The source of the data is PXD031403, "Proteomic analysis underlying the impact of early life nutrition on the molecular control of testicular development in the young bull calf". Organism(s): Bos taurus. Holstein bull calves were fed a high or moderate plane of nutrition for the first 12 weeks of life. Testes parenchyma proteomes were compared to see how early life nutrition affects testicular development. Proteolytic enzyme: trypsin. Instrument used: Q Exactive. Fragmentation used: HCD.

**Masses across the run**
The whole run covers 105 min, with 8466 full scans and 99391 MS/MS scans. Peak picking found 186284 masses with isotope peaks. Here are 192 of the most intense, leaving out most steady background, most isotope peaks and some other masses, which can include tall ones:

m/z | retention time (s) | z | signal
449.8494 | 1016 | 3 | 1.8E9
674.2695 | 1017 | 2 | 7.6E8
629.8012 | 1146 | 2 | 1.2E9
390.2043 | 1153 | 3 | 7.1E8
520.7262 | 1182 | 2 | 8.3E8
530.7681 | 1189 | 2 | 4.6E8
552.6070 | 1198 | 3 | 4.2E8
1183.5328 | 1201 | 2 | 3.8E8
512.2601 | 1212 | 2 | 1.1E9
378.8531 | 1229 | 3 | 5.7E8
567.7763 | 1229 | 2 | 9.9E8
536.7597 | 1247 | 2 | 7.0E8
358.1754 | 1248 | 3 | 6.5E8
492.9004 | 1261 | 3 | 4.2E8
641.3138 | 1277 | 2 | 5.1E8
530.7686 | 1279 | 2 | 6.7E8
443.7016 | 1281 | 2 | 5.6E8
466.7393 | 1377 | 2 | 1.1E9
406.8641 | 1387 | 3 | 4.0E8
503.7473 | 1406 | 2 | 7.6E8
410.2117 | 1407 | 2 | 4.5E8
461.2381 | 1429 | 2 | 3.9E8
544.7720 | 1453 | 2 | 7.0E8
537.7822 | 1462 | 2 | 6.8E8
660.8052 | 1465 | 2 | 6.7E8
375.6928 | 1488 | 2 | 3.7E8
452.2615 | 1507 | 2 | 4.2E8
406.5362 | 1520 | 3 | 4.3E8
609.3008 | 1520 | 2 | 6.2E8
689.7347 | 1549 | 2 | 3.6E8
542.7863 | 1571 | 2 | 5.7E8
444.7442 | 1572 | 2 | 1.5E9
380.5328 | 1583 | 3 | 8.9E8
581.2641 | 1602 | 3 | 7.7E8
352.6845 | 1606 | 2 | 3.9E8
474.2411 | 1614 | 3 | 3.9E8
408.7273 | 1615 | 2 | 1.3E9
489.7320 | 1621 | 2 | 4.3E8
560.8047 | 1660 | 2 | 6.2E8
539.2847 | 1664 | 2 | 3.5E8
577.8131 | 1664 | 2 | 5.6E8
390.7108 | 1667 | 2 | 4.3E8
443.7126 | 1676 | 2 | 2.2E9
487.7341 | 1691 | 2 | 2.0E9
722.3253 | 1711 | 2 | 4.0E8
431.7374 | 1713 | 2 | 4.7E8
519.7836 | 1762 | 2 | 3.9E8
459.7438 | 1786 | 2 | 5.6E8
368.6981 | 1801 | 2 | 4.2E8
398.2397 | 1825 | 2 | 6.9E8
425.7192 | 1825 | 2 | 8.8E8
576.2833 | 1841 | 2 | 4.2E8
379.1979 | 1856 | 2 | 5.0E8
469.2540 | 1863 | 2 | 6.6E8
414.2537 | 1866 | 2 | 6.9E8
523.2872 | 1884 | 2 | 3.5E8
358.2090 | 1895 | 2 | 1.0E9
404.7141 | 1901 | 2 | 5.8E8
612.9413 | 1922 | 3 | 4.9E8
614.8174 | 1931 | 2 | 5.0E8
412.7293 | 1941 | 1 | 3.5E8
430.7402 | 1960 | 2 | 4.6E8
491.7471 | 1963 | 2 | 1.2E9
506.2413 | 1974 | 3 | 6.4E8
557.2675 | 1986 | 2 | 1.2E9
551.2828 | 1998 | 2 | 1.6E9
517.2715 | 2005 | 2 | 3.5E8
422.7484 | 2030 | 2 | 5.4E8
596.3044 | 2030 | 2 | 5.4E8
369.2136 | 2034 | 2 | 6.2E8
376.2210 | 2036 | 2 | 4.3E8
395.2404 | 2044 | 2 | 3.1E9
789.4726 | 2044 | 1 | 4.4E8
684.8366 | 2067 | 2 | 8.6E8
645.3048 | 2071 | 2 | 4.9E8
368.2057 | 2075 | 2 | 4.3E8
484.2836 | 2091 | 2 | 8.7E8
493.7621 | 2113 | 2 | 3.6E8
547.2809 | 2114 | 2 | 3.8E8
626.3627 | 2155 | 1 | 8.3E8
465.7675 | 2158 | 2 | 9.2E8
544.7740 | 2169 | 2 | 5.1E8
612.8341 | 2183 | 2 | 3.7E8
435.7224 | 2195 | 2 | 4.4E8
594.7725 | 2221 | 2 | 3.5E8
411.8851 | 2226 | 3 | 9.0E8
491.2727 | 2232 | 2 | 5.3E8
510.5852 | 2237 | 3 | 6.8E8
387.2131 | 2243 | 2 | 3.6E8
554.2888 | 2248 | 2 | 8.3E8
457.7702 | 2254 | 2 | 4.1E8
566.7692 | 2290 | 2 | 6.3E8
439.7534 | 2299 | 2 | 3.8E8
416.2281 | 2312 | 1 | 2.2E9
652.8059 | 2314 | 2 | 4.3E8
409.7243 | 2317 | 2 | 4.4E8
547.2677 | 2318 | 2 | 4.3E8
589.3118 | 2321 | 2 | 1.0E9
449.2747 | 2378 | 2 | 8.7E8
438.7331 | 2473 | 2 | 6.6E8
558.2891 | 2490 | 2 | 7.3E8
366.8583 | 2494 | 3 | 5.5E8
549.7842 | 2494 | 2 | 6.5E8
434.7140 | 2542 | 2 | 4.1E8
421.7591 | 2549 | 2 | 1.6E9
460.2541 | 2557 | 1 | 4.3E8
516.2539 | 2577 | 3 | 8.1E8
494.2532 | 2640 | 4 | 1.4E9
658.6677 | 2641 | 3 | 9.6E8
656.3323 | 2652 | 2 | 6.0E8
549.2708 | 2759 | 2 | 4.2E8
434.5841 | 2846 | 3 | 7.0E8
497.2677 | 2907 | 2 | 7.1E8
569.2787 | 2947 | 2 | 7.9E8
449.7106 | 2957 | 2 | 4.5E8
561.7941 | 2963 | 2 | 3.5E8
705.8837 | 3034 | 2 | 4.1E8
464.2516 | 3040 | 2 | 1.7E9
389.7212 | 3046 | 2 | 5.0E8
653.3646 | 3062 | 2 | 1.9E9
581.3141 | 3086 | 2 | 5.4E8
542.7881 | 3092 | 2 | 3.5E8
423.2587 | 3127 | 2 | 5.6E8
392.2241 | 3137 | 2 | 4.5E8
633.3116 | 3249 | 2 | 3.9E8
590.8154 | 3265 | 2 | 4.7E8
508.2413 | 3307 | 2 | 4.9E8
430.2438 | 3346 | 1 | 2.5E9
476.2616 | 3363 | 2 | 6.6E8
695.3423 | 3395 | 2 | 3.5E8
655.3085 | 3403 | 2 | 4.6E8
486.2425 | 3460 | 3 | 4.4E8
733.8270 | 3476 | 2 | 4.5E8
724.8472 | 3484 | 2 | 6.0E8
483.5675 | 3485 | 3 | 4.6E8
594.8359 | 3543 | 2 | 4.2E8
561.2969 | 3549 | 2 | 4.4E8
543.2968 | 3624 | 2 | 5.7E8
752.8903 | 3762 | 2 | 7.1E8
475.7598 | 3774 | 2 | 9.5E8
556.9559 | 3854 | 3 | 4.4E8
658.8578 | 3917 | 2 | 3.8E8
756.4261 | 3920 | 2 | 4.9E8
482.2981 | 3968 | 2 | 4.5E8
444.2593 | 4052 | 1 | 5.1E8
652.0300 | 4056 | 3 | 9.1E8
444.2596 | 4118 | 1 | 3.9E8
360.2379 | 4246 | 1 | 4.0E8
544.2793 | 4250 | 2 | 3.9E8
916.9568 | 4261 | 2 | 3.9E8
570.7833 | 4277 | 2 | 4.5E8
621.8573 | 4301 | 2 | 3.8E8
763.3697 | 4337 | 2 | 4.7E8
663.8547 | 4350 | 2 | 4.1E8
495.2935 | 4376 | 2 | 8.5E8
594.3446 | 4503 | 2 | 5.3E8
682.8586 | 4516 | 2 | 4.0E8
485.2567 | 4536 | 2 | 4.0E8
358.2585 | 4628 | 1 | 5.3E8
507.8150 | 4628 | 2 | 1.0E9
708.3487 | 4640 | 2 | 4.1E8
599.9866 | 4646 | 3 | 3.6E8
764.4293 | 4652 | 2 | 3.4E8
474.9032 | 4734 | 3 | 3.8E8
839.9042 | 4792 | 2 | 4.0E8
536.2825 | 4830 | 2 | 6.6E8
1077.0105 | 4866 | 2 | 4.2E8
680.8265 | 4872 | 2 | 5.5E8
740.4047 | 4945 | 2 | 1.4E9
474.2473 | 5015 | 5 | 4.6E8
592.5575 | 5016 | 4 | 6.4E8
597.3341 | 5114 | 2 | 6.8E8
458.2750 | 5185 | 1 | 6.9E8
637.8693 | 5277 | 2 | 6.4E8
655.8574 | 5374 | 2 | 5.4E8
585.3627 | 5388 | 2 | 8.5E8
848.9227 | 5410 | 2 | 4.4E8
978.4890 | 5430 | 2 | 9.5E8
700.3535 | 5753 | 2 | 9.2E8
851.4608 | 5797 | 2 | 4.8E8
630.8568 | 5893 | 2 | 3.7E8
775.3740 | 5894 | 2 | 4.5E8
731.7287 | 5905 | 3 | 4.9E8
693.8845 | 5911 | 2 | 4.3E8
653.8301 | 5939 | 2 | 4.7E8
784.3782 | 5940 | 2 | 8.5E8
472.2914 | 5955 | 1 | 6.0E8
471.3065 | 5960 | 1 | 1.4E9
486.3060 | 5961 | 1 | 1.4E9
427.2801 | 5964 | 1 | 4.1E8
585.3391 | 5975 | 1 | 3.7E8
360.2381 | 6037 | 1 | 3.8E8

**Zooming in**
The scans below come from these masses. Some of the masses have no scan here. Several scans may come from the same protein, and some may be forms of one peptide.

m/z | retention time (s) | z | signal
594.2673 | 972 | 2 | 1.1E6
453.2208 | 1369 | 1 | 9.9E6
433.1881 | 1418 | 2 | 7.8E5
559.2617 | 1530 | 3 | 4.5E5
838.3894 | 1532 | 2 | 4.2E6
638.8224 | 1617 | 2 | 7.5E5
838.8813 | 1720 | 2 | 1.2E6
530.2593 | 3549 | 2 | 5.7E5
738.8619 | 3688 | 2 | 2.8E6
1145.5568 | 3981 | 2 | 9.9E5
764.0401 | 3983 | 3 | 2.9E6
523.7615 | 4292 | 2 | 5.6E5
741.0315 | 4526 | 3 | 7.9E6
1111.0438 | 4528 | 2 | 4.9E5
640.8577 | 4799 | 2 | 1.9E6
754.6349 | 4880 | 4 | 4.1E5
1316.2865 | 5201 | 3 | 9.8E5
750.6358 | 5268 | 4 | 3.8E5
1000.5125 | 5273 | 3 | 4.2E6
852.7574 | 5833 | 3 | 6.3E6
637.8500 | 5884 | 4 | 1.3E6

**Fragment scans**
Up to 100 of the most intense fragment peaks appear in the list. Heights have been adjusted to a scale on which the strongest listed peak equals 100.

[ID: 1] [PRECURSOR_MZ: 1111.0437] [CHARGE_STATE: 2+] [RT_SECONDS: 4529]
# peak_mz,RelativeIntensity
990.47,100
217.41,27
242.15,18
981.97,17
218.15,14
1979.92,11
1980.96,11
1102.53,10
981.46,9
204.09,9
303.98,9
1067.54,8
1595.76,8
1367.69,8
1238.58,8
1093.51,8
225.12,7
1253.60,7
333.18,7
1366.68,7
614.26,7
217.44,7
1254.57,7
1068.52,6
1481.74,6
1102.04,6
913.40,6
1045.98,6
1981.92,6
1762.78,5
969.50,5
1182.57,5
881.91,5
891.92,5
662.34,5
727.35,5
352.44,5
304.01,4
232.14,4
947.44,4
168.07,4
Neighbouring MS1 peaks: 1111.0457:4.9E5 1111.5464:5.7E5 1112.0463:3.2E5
Fragment ions: y2 +AK (218.15); y3 +D (333.18); y6 +SLE (662.34); y9 +KYN (1067.54); y10 +D (1182.57); y11 +A (1253.60); y12 +L (1366.68); y14 +ND (1595.76); y17 +PTW (1979.92); y17++ (990.47); b2 +LQ (242.15); y17-H2O++ (981.46); y17-NH3++ (981.97); y18-NH3++ (1045.98); b2-NH3 (225.12); precursor-H2O++ (1102.04); precursor-NH3++ (1102.53); internal-PTWND (614.26); y12 iso1 (1367.69)
Ranking:
1. LQPTWNDLADKYNSLEDAK [0.99]

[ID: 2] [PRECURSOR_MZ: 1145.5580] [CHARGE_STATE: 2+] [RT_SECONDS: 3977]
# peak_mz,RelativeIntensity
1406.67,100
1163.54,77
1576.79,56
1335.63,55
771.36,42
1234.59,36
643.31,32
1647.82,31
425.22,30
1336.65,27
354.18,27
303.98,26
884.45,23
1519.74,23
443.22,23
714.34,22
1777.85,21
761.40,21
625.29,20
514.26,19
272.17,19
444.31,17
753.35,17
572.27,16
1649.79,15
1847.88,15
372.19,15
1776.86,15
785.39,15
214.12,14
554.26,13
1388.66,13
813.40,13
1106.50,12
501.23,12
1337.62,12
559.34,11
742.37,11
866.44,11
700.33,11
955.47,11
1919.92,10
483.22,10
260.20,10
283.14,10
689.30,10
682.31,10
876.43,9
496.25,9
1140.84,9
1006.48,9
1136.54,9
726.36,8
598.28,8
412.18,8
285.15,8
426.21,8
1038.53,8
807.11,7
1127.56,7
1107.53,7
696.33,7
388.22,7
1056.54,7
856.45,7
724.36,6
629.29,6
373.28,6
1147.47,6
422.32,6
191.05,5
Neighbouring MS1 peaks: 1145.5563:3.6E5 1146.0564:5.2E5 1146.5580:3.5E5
Fragment ions: y2 +LK (260.20); y3 +L (373.28); y4 +A (444.31); y5 +D (559.34); y7 +SD (761.40); y8 +D (876.43); y10 +TE (1106.50); y11 +G (1163.54); y12 +A (1234.59); y13 +T (1335.63); y14 +A (1406.67); y15 +I (1519.74); y16 +G (1576.79); y17 +A (1647.82); y18 +E (1776.86); y19 +A (1847.88); b3 +AAA (214.12); b4 +A (285.15); b5 +S (372.19); b6 +A (443.22); b7 +A (514.26); b8 +E (643.31); b9 +A (714.34); b10 +G (771.36); b11 +I (884.45); b12 +A (955.47); b13 +T (1056.54); b14 +A (1127.56); y14-H2O (1388.66); b5-H2O (354.18); b6-H2O (425.22); b7-H2O (496.25); b8-H2O (625.29); b9-H2O (696.33); b10-H2O (753.35); b11-H2O (866.44); b13-H2O (1038.53); a11 (856.45); precursor-H2O++ (1136.54)
Ranking:
1. AAAASAAEAGIATAGTEDSDDALLK [0.99]

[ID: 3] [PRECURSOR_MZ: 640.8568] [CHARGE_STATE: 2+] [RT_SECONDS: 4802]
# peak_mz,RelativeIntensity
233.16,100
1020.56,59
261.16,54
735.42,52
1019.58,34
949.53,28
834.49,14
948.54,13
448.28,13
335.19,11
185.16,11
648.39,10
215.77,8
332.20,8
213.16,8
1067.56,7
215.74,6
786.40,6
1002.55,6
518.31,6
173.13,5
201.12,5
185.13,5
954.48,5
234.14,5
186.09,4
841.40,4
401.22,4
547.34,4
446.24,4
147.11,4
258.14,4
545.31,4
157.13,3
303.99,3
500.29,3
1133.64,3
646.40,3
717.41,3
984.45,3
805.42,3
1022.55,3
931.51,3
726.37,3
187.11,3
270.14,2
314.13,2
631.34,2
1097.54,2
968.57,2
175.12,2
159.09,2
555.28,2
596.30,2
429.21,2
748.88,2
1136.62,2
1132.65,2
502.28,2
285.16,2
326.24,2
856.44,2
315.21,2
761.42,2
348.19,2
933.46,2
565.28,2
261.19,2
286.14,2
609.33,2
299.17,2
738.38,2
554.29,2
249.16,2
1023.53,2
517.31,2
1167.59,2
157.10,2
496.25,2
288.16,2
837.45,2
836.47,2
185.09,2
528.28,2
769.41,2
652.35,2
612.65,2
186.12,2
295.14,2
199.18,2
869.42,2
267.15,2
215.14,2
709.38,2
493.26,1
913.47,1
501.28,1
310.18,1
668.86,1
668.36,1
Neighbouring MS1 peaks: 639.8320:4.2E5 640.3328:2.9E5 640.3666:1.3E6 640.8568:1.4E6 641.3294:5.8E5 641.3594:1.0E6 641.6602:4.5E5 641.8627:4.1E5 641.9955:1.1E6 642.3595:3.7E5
Fragment ions: nothing assigned
Ranking: none found
Several fragments fit a peptide of similar m/z: FLANVSTVLTSK, 2+, precursor 640.37. Ions: y1 (147.11); y2 (234.14); b2 (261.16); b3 (332.20); y3 (335.19); b4 (446.24); y4 (448.28); b5 (545.31); y5 (547.34); y6 (648.39); y7 (735.42); y8 (834.49); y9 (948.54); y10 (1019.58); y11 (1132.65)

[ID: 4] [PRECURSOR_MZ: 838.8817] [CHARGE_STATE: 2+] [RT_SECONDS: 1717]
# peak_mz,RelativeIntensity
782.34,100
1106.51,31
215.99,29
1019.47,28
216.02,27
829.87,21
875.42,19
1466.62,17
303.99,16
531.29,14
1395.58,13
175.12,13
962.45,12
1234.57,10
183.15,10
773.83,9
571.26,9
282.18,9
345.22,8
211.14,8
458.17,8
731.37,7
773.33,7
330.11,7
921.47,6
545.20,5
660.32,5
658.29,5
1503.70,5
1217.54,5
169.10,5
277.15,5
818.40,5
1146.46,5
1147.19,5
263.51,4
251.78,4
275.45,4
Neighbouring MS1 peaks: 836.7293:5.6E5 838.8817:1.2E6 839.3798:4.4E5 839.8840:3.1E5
Fragment ions: y1 +R (175.12); y3 +AV (345.22); y5 +GE (531.29); y7 +AE (731.37); y8 +S (818.40); y9 +G (875.42); y10 +S (962.45); y11 +G (1019.47); y12 +S (1106.51); y14 +C[+57.0215]Q[+0.9840] (1395.58); y15 +A (1466.62); y16++ +P (782.34); b2 +IP (211.14); b3 +A (282.18); b5 +C[+57.0215]Q[+0.9840] (571.26); b6 +S (658.29); y13-H2O (1217.54); y16-H2O++ (773.33); y16-NH3++ (773.83); a2 (183.15); precursor-H2O++ (829.87); internal-PA (169.10); internal-PAC[+57.0215]Q[+0.9840] (458.17)
Ranking:
1. IPAC[+57.0215]Q[+0.9840]SGSGSAEGEAVR [0.99]

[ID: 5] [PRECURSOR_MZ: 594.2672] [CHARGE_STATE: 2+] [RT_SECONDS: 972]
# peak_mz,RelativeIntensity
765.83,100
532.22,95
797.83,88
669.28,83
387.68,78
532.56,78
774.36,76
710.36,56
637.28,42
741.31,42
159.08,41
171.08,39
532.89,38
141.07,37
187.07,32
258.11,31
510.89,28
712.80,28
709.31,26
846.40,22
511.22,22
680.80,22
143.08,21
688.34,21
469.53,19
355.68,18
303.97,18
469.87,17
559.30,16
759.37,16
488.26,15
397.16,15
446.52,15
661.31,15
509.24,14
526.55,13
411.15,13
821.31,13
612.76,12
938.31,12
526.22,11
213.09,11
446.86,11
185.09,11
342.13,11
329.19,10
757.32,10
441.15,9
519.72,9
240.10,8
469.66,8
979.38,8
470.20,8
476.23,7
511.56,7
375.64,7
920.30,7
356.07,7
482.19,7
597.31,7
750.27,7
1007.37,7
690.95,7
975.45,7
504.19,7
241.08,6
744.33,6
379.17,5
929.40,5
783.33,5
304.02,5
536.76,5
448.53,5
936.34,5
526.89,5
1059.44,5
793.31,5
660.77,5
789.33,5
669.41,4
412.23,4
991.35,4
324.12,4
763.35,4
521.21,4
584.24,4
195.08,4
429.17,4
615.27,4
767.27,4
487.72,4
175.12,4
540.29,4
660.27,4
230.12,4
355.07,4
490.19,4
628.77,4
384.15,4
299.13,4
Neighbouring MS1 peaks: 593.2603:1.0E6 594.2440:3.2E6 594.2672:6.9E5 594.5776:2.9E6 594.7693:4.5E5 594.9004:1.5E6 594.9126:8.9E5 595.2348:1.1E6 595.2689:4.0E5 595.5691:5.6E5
Fragment ions: y1 +R (175.12); y5 (488.26); y6 +A (559.30); y7 +E (688.34); y8 +A (759.37); y9 +S (846.40); y10 +E (975.45); y11++ +P (536.76); b2 +DP (213.09); b3 +E (342.13); b4 +S (429.17); b2-H2O (195.08); b3-H2O (324.12); b4-H2O (411.15); b5-H2O (482.19); a2 (185.09)
Ranking:
1. DPESAEAGGAQR [0.90]

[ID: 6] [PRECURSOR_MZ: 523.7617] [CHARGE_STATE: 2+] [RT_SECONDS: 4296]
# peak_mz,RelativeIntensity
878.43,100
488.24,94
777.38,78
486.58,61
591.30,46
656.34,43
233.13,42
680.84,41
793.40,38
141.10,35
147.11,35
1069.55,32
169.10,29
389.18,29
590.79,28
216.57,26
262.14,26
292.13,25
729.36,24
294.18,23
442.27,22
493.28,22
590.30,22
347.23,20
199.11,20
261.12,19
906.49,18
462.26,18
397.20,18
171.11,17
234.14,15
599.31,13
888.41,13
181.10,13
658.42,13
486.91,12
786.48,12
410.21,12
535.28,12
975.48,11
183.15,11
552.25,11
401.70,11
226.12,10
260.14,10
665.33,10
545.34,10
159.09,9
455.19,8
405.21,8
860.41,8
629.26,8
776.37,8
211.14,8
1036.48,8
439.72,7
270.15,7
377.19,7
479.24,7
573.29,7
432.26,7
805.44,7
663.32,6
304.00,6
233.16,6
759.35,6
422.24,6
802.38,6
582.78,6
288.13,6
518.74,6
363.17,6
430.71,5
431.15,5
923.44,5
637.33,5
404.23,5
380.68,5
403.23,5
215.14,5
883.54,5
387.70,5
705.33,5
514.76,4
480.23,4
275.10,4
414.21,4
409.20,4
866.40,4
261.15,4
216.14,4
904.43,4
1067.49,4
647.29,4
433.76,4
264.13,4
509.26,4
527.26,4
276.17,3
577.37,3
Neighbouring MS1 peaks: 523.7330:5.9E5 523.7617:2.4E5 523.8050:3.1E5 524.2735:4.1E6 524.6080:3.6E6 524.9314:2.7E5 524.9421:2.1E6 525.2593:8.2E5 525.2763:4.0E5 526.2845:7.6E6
Fragment ions: y1 +K (147.11); y2 +S (234.14); y3 +L (347.23); y4 +D (462.26); y5 +E (591.30); y6 +W (777.38); y7 +T (878.43); y7++ (439.72); y8 +P (975.48); y8++ (488.24); b2 +AP (169.10); b3 +T (270.15); y2-H2O (216.14); y5-H2O (573.29); y6-NH3++ (380.68); y7-H2O (860.41); y7-H2O++ (430.71); y8-H2O++ (479.24); a2 (141.10); precursor-H2O++ (514.76); internal-PTWED (629.26); Imm-W (159.09)
Ranking:
1. APTWEDLSK [0.99]

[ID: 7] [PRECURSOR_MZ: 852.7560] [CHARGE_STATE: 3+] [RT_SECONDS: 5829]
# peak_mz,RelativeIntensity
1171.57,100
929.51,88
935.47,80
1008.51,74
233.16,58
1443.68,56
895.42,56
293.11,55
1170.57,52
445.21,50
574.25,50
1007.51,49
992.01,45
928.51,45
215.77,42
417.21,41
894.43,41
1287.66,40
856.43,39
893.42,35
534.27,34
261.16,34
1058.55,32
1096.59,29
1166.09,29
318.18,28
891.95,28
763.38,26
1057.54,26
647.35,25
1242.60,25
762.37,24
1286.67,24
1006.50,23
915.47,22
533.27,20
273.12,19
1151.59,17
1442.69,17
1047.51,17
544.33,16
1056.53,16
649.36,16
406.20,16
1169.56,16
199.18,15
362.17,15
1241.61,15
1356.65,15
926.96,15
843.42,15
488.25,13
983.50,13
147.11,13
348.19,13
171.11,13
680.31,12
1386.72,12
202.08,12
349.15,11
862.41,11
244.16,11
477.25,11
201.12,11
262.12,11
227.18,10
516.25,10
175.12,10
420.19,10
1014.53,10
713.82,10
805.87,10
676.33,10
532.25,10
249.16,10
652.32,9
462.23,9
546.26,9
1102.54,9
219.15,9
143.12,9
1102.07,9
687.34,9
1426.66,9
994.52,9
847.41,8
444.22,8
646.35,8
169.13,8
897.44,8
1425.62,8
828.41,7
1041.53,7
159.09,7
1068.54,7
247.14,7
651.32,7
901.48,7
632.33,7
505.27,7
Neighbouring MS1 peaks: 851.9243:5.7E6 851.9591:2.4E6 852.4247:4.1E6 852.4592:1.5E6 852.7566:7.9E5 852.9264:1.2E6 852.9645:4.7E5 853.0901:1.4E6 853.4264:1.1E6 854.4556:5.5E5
Fragment ions: y1 +K (147.11); y4 +HFI (544.33); y8 (915.47); y9 +V (1014.53); y10 +H (1151.59); y15++ (856.43); y16++ +A (891.95); y17++ +S (935.47); y18++ +L (992.01); y19++ +E (1056.53); b4 (445.21); b5 +E (574.25); b6 +L (687.34); y17-NH3++ (926.96); y18-NH3++ (983.50); y19-H2O++ (1047.51); internal-LYE (406.20)
Ranking:
1. [-17.0265]-QGLYELSAGNFELHVAQGDHFIK [0.90]

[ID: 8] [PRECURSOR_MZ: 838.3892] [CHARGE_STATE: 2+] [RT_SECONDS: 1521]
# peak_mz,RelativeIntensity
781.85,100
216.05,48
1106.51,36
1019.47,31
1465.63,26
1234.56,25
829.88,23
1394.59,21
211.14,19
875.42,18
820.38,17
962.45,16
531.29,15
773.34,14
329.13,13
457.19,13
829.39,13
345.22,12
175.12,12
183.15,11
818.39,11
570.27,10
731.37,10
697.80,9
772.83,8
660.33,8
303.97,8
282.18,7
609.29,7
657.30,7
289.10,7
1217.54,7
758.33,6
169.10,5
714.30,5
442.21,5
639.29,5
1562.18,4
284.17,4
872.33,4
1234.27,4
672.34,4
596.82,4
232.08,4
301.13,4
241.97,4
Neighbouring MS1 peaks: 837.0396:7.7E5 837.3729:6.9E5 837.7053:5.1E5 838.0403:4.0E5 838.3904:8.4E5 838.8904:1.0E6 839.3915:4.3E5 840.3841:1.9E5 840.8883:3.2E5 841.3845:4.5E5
Relative to scan 4, this peptide measures about 0.99 Da lighter. Shared peaks include scan 4's y3, y5, y7, y8, y9, y10, y11 and y12. Moved by the same mass, divided by the ion's charge: scan 4's b5 to 570.27, b6 to 657.30, y14 to 1394.59, y15 to 1465.63, y16++ to 781.85.
Fragment ions: y1 +R (175.12); y3 +AV (345.22); y5 +GE (531.29); y6 +E (660.33); y7 +A (731.37); y8 +S (818.39); y9 +G (875.42); y10 +S (962.45); y11 +G (1019.47); y12 +S (1106.51); y13 +Q (1234.56); y14 +C[+57.0215] (1394.59); y14++ (697.80); y15 +A (1465.63); y16++ +P (781.85); b2 +IP (211.14); b3 +A (282.18); b4 +C[+57.0215] (442.21); b5 +Q (570.27); b6 +S (657.30); y13-NH3 (1217.54); y16-H2O++ (772.83); y16-NH3++ (773.34); b6-H2O (639.29); a2 (183.15); precursor-H2O++ (829.39); precursor-NH3++ (829.88); internal-PA (169.10); internal-C[+57.0215]Q (289.10); internal-PAC[+57.0215] (329.13); internal-PAC[+57.0215]Q (457.19)
Ranking:
1. IPAC[+57.0215]QSGSGSAEGEAVR [0.99]

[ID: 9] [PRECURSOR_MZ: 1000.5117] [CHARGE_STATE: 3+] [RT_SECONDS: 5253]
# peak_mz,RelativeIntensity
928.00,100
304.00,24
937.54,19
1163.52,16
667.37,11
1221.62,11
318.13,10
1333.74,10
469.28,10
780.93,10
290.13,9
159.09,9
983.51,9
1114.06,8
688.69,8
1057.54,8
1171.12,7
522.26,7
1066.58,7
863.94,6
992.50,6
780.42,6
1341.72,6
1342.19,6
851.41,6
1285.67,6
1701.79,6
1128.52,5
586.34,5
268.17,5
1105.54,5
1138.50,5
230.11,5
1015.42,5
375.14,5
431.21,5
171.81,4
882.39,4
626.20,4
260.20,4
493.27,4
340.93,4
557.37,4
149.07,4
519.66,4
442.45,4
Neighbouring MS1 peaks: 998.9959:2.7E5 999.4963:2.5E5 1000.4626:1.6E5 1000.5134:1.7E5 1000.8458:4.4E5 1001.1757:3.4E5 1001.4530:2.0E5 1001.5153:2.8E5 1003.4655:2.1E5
Fragment ions: y2 +LK (260.20); y8 (937.54); y8++ (469.28); y9 +E (1066.58); y12 +PAV (1333.74); y12++ (667.37); y14++ +PE (780.42); y17++ +PPT (928.00); y20++ +NEE (1114.06); y24++ (1341.72); b2 +WM (318.13); b3 +L (431.21); y18-H2O++ (983.51); y20-NH3++ (1105.54); b9-NH3 (1128.52); a2 (290.13); internal-QT (230.11); internal-PAV (268.17); internal-PPTPE (522.26); Imm-W (159.09); y14++ iso1 (780.93)
Ranking:
1. WMLQTLNEEPPTPEPAVEPPRTPELK [0.90]

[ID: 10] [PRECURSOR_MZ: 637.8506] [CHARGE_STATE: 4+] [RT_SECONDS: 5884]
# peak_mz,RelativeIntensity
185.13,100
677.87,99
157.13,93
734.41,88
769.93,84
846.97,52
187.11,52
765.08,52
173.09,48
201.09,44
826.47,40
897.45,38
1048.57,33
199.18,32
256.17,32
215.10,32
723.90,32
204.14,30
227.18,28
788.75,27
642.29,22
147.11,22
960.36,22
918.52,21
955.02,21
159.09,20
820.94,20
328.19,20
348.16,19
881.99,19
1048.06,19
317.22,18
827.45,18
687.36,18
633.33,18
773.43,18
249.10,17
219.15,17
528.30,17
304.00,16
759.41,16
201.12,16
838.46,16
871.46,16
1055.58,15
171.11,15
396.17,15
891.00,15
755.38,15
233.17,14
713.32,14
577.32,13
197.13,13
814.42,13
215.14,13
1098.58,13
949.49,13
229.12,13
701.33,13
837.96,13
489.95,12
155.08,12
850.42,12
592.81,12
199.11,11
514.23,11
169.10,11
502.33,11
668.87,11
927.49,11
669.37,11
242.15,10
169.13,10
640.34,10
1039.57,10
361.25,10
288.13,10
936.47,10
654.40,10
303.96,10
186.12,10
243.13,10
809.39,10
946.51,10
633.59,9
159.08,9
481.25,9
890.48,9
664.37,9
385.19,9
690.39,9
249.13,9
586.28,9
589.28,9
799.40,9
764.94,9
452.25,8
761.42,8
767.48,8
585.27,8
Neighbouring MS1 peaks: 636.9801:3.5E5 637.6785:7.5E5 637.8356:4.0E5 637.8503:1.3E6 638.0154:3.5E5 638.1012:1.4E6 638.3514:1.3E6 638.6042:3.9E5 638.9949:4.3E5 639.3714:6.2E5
Fragment ions: y1 +K (147.11); y2 +G (204.14); y3 +I (317.22); y4 +K[+57.0215] (502.33); y8 (918.52); y9 +H (1055.58); y9++ (528.30); y10++ +E (592.81); y12++ +GL (677.87); y12+++ (452.25); y13++ +L (734.41); y13+++ (489.95); y14++ +A (769.93); y15++ +L (826.47); y17++ +EQ (955.02); y18++ +W (1048.06); y19++ +T (1098.58); y20+++ +P (765.08); y21+++ +A (788.75); b2 +AL (185.13); b3 +A (256.17); b6 +PTW (640.34); b8 +EQ (897.45); y2-H2O (186.12); y2-NH3 (187.11); y12-H2O++ (668.87); y12-NH3++ (669.37); y14-NH3++ (761.42); y16-NH3++ (881.99); y17-NH3++ (946.51); a2 (157.13); precursor-NH3++++ (633.59); internal-AP (169.10); internal-LG (171.11); internal-PT (199.11); internal-TV (201.12); internal-LE-CO (215.14); internal-QL (242.15); internal-LE (243.13); internal-TW (288.13); internal-PTWE (514.23); internal-PTWEQ (642.29); Imm-W (159.09); y18++ iso1 (1048.57)
Ranking:
1. ALAPTWEQLALGLEHSETVK[+57.0215]IGK [0.90]

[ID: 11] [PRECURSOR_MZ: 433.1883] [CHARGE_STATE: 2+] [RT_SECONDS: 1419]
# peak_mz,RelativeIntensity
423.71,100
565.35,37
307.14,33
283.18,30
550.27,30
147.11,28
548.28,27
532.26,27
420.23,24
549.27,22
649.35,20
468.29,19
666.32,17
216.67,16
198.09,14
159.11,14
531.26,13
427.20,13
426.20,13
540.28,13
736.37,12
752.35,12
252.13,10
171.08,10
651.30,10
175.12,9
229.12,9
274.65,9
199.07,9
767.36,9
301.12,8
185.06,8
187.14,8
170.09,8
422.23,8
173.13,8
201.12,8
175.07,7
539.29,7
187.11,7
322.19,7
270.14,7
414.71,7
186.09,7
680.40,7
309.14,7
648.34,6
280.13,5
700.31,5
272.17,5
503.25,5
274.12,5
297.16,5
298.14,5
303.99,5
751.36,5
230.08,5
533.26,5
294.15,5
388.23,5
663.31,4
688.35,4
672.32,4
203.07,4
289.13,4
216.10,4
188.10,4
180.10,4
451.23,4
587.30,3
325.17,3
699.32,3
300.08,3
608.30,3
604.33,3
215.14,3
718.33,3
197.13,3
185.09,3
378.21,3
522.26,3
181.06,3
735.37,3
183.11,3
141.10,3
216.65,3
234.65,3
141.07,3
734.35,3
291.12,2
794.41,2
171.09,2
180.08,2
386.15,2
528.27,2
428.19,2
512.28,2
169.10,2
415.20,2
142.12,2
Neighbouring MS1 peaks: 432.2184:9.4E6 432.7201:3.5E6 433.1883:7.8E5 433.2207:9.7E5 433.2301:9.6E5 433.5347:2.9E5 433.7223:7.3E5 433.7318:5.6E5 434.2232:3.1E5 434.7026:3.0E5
Fragment ions: y1 +R (175.12); y2 +F (322.19); y3 +E (451.23); y4 +P (548.28); y4++ (274.65); y5 +D (663.31); b2 +DS (203.07); y4-NH3 (531.26); b2-H2O (185.06); b3-H2O (300.08); a2 (175.07)
Ranking:
1. DSDPEFR [0.90]

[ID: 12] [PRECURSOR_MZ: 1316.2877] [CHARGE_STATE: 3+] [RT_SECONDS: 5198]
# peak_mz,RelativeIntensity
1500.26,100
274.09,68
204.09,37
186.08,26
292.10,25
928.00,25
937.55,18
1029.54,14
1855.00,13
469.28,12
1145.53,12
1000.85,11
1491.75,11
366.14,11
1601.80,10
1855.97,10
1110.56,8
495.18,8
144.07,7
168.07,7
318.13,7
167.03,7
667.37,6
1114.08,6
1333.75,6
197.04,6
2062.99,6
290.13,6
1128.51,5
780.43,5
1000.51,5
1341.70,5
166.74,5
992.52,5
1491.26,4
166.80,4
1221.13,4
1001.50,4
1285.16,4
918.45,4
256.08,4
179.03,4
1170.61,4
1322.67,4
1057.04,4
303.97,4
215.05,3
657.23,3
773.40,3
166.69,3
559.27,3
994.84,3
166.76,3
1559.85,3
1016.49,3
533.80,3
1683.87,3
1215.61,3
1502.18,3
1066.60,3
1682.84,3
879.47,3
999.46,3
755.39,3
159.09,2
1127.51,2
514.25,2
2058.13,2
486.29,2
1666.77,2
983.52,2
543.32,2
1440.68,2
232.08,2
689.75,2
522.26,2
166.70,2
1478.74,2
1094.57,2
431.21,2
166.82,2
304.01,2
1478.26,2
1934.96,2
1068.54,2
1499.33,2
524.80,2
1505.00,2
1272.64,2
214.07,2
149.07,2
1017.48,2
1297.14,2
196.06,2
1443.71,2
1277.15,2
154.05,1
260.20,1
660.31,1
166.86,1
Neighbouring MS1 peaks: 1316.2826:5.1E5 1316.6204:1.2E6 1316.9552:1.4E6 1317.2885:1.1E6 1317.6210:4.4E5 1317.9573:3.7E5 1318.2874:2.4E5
Fragment ions: y2 +LK (260.20); y4 +PE (486.29); y8 (937.55); y8++ (469.28); y9 +E (1066.60); y9++ (533.80); y12 +PAV (1333.75); y12++ (667.37); y14 +PE (1559.85); y14++ (780.43); y16++ +PT (879.47); y17 +P (1855.00); y17++ (928.00); y18++ +E (992.52); y19++ +E (1057.04); y20++ +N (1114.08); y21++ +L (1170.61); y22++ +T (1221.13); y23++ +Q (1285.16); y24++ +L (1341.70); b2 +WM (318.13); b3 +L (431.21); b4 +Q (559.27); b5 +T (660.31); b6 +L (773.40); b8 +NE (1016.49); b9 +E (1145.53); b12 +PPT (1440.68); b14 +PE (1666.77); b18 (2062.99); y9-H2O++ (524.80); y18-H2O++ (983.52); b6-H2O (755.39); b8-NH3 (999.46); b9-H2O (1127.51); b9-NH3 (1128.51); b23-H2O++ (1297.14); a2 (290.13); ox HexNAc fragment (144.07); ox HexNAc-2H2O (168.07); ox HexNAc-H2O (186.08); ox HexNAc (204.09); ox NeuAc-H2O (274.09); ox NeuAc (292.10); ox HexHexNAc (366.14); ox HexHexNAcNeuAc (657.23); Y0+++ (1000.51); Y0++ (1500.26); Y1++ (1601.80); internal-PPTPE (522.26); Imm-W (159.09); Y0+++ iso1 (1000.85)
Ranking:
1. WMLQTLNEEPPTPEPAVEPPRTPELK plus O-linked sugar of composition HexNAc1Hex1NeuAc2 (+947.323 Da), site not determined [0.90]

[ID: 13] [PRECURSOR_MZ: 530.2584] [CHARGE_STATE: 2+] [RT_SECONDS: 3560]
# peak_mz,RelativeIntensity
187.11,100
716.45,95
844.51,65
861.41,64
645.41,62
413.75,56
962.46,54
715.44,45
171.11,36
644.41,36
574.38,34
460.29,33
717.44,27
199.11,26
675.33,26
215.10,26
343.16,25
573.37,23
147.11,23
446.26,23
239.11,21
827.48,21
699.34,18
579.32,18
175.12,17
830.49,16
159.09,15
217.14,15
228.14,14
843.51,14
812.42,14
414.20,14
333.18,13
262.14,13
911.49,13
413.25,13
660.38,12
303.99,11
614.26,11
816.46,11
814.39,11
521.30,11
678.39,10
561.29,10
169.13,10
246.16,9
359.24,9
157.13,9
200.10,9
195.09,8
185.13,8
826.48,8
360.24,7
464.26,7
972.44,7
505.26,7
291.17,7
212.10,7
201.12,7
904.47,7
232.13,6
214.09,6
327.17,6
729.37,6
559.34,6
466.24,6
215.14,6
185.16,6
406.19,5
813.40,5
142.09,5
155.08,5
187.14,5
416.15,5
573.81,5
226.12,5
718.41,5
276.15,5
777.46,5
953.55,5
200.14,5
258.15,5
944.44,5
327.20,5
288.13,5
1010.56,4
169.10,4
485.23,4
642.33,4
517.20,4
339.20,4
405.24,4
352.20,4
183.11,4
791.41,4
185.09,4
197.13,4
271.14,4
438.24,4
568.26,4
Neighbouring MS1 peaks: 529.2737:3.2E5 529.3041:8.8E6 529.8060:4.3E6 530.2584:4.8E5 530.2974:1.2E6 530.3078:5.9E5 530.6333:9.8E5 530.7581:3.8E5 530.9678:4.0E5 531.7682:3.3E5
Fragment ions: y1 +K (147.11); y2 +D (262.14); y3 +A (333.18); y4 +L (446.26); y5 +D (561.29); y6 +N (675.33); y7 +W (861.41); y8 +T (962.46); b2 +PT (199.11); b5 +WND (614.26); y8-H2O (944.44); a2 (171.11); internal-NDL (343.16); internal-WND (416.15); internal-TWND (517.20); Imm-W (159.09)
Ranking:
1. PTWNDLADK [0.99]

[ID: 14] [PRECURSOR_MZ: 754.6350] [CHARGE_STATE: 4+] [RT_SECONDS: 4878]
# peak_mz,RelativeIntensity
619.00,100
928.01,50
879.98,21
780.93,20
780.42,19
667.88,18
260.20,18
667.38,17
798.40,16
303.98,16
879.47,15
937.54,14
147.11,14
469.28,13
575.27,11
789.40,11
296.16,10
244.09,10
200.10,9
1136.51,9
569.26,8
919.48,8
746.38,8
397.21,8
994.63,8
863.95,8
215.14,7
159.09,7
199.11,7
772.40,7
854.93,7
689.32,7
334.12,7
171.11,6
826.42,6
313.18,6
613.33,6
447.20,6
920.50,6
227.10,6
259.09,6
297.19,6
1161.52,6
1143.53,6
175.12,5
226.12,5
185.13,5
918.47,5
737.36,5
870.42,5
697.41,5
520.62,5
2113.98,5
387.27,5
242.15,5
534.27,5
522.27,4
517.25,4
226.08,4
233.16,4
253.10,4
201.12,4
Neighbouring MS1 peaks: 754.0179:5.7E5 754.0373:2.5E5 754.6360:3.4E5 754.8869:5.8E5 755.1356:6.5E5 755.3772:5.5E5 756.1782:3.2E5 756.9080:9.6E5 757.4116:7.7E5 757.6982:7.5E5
Relative to scan 9, the neutral mass is about 16.00 Da heavier. Recurring here: scan 9's y2, y8, y8++, y12++, y14++ and y17++. Moved by the same mass: that scan's b2 to 334.12, b3 to 447.20.
Fragment ions: y1 +K (147.11); y2 +L (260.20); y8 (937.54); y8++ (469.28); y8+++ (313.18); y12++ (667.38); y14++ +PE (780.42); y14+++ (520.62); y16++ +PT (879.47); y17++ +P (928.01); y17+++ (619.00); b2 +WM[+15.9949] (334.12); b3 +L (447.20); b4 +Q (575.27); b6 +TL (789.40); b9 +NEE (1161.52); y17-NH3++ (919.48); b9-H2O (1143.53); internal-AV (171.11); internal-PT (199.11); internal-TL (215.14); internal-NE-H2O (226.08); internal-EP (227.10); internal-LQ (242.15); internal-NE (244.09); internal-EE (259.09); internal-PPT (296.16); internal-EPAV (397.21); Imm-W (159.09); y12++ iso1 (667.88); y14++ iso1 (780.93); y16++ iso1 (879.98)
Ranking:
1. WM[+15.9949]LQTLNEEPPTPEPAVEPPRTPELK [0.90]

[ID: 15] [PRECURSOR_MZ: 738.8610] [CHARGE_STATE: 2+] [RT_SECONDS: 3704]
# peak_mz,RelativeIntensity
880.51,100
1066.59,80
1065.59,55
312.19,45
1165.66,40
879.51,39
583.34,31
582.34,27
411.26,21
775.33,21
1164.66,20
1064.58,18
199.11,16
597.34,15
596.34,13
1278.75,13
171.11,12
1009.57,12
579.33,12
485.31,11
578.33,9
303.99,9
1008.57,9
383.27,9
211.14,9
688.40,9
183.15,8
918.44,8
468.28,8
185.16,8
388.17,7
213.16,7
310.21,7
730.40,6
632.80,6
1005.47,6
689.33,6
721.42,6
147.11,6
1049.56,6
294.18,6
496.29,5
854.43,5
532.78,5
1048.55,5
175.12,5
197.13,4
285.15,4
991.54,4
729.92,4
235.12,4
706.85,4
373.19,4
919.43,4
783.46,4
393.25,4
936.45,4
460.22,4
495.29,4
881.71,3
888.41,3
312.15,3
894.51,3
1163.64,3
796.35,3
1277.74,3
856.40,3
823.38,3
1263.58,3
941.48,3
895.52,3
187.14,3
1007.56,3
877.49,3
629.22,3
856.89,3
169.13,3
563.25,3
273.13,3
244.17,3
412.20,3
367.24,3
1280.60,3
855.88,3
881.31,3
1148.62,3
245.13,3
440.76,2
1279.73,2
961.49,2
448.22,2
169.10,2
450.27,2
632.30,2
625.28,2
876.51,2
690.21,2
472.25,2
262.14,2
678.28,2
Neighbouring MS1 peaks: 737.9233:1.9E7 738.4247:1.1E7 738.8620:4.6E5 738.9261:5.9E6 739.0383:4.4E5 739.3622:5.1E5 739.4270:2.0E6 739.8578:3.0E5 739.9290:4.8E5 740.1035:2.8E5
Fragment ions: y1 +R (175.12); y8 (918.44); y9 +S (1005.47); y11 +FQ (1280.60); y12++ +P (689.33); b2 +VP (197.13); b4 +FQ (472.25); y8-CH4SO (854.43); y11-NH3 (1263.58); y11-NH3++ (632.30); a2 (169.13)
Ranking:
1. VPFQSPLEADM[+15.9949]AR [0.90]
Looks chimeric with: TPIVGQPSIPGGPVR, 2+, precursor 737.92. Ions: b2 (199.11); b3 (312.19); b4 (411.26); b5 (468.28); y6 (582.34); b6 (596.34); y9 (879.51); y10 (1007.56); y11 (1064.58)

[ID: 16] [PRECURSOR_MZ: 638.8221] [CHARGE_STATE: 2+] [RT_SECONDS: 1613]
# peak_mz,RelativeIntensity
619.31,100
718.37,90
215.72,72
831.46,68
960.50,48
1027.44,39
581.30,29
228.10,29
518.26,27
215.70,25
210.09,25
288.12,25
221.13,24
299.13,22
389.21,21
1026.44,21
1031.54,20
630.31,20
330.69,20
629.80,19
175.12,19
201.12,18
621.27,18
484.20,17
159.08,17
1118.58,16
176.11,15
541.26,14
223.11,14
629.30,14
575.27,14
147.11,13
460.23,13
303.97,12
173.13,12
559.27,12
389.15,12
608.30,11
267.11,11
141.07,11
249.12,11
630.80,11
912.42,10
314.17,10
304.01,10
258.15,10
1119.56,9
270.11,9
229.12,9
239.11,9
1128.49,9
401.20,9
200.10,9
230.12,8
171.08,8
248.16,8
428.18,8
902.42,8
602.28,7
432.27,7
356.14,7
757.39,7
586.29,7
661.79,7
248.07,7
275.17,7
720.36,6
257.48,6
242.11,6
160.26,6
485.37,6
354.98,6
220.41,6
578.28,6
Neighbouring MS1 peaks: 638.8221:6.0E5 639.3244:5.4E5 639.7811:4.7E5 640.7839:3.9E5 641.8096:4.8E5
Fragment ions: y1 +K (147.11); y2 +Q (275.17); y3 +N (389.21); y4 +E (518.26); y5 +T (619.31); y6 +V (718.37); y7 +L (831.46); y8 +E (960.50); y9 +A (1031.54); y10 +S (1118.58); b2 +GT (159.08); b6 (559.27); y2-NH3 (258.15); y5-NH3 (602.28); b2-H2O (141.07); b3-H2O (228.10); b4-H2O (299.13); b5-H2O (428.18); b6-H2O (541.26); precursor-NH3++ (630.31); internal-VT-CO (173.13); internal-VT (201.12); internal-SAE-H2O (270.11); internal-SAE (288.12); internal-AEL (314.17); internal-SAEL (401.20)
Ranking:
1. GTSAELVTENQK [0.99]

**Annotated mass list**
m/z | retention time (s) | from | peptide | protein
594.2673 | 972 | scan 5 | DPESAEAGGAQR | SNX9
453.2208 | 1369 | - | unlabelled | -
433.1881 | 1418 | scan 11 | DSDPEFR | PANK4
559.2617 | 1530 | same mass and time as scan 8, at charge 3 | IPAC[+57.0215]QSGSGSAEGEAVR | L antigen family member 3 (A0AAA9TRN2)
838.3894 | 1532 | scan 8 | IPAC[+57.0215]QSGSGSAEGEAVR | L antigen family member 3 (A0AAA9TRN2)
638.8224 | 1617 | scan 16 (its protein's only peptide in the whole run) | GTSAELVTENQK | CCPG1 (rests on one peptide)
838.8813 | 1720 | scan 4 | IPAC[+57.0215]Q[+0.9840]SGSGSAEGEAVR | L antigen family member 3 (A0AAA9TRN2)
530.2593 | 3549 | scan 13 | PTWNDLADK | TXNDC5
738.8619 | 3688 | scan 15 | VPFQSPLEADM[+15.9949]AR | L antigen family member 3 (A0AAA9TRN2)
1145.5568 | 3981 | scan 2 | AAAASAAEAGIATAGTEDSDDALLK | PSMD4
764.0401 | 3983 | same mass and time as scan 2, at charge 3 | AAAASAAEAGIATAGTEDSDDALLK | PSMD4
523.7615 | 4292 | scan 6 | APTWEDLSK | TXNDC5
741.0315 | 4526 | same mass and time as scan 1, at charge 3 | LQPTWNDLADKYNSLEDAK | TXNDC5
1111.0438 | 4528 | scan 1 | LQPTWNDLADKYNSLEDAK | TXNDC5
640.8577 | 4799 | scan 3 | unlabelled | -
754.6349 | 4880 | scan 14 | WM[+15.9949]LQTLNEEPPTPEPAVEPPRTPELK | TXNDC5
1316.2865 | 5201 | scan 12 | WMLQTLNEEPPTPEPAVEPPRTPELK with O-linked sugar of composition HexNAc1Hex1NeuAc2 (+947.323 Da); the site is not settled | TXNDC5
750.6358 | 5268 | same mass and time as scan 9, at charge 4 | WMLQTLNEEPPTPEPAVEPPRTPELK | TXNDC5
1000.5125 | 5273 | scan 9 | WMLQTLNEEPPTPEPAVEPPRTPELK | TXNDC5
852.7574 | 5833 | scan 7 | [-17.0265]-QGLYELSAGNFELHVAQGDHFIK | TXNDC5
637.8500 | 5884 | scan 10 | ALAPTWEQLALGLEHSETVK[+57.0215]IGK | TXNDC5

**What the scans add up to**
- Scans 1, 6, 7, 9, 10, 12, 13 and 14: 6 peptides of Thioredoxin domain-containing protein 5 (TXNDC5, A0A3Q1LUG9). These scans cover residues 100-118, 168-216, 227-249 and 362-370 of its 437 residues.
- Scans 4, 8 and 15: 2 peptides of L antigen family member 3 (A0AAA9TRN2). These scans cover residues 22-38 and 91-103 of its 170 residues.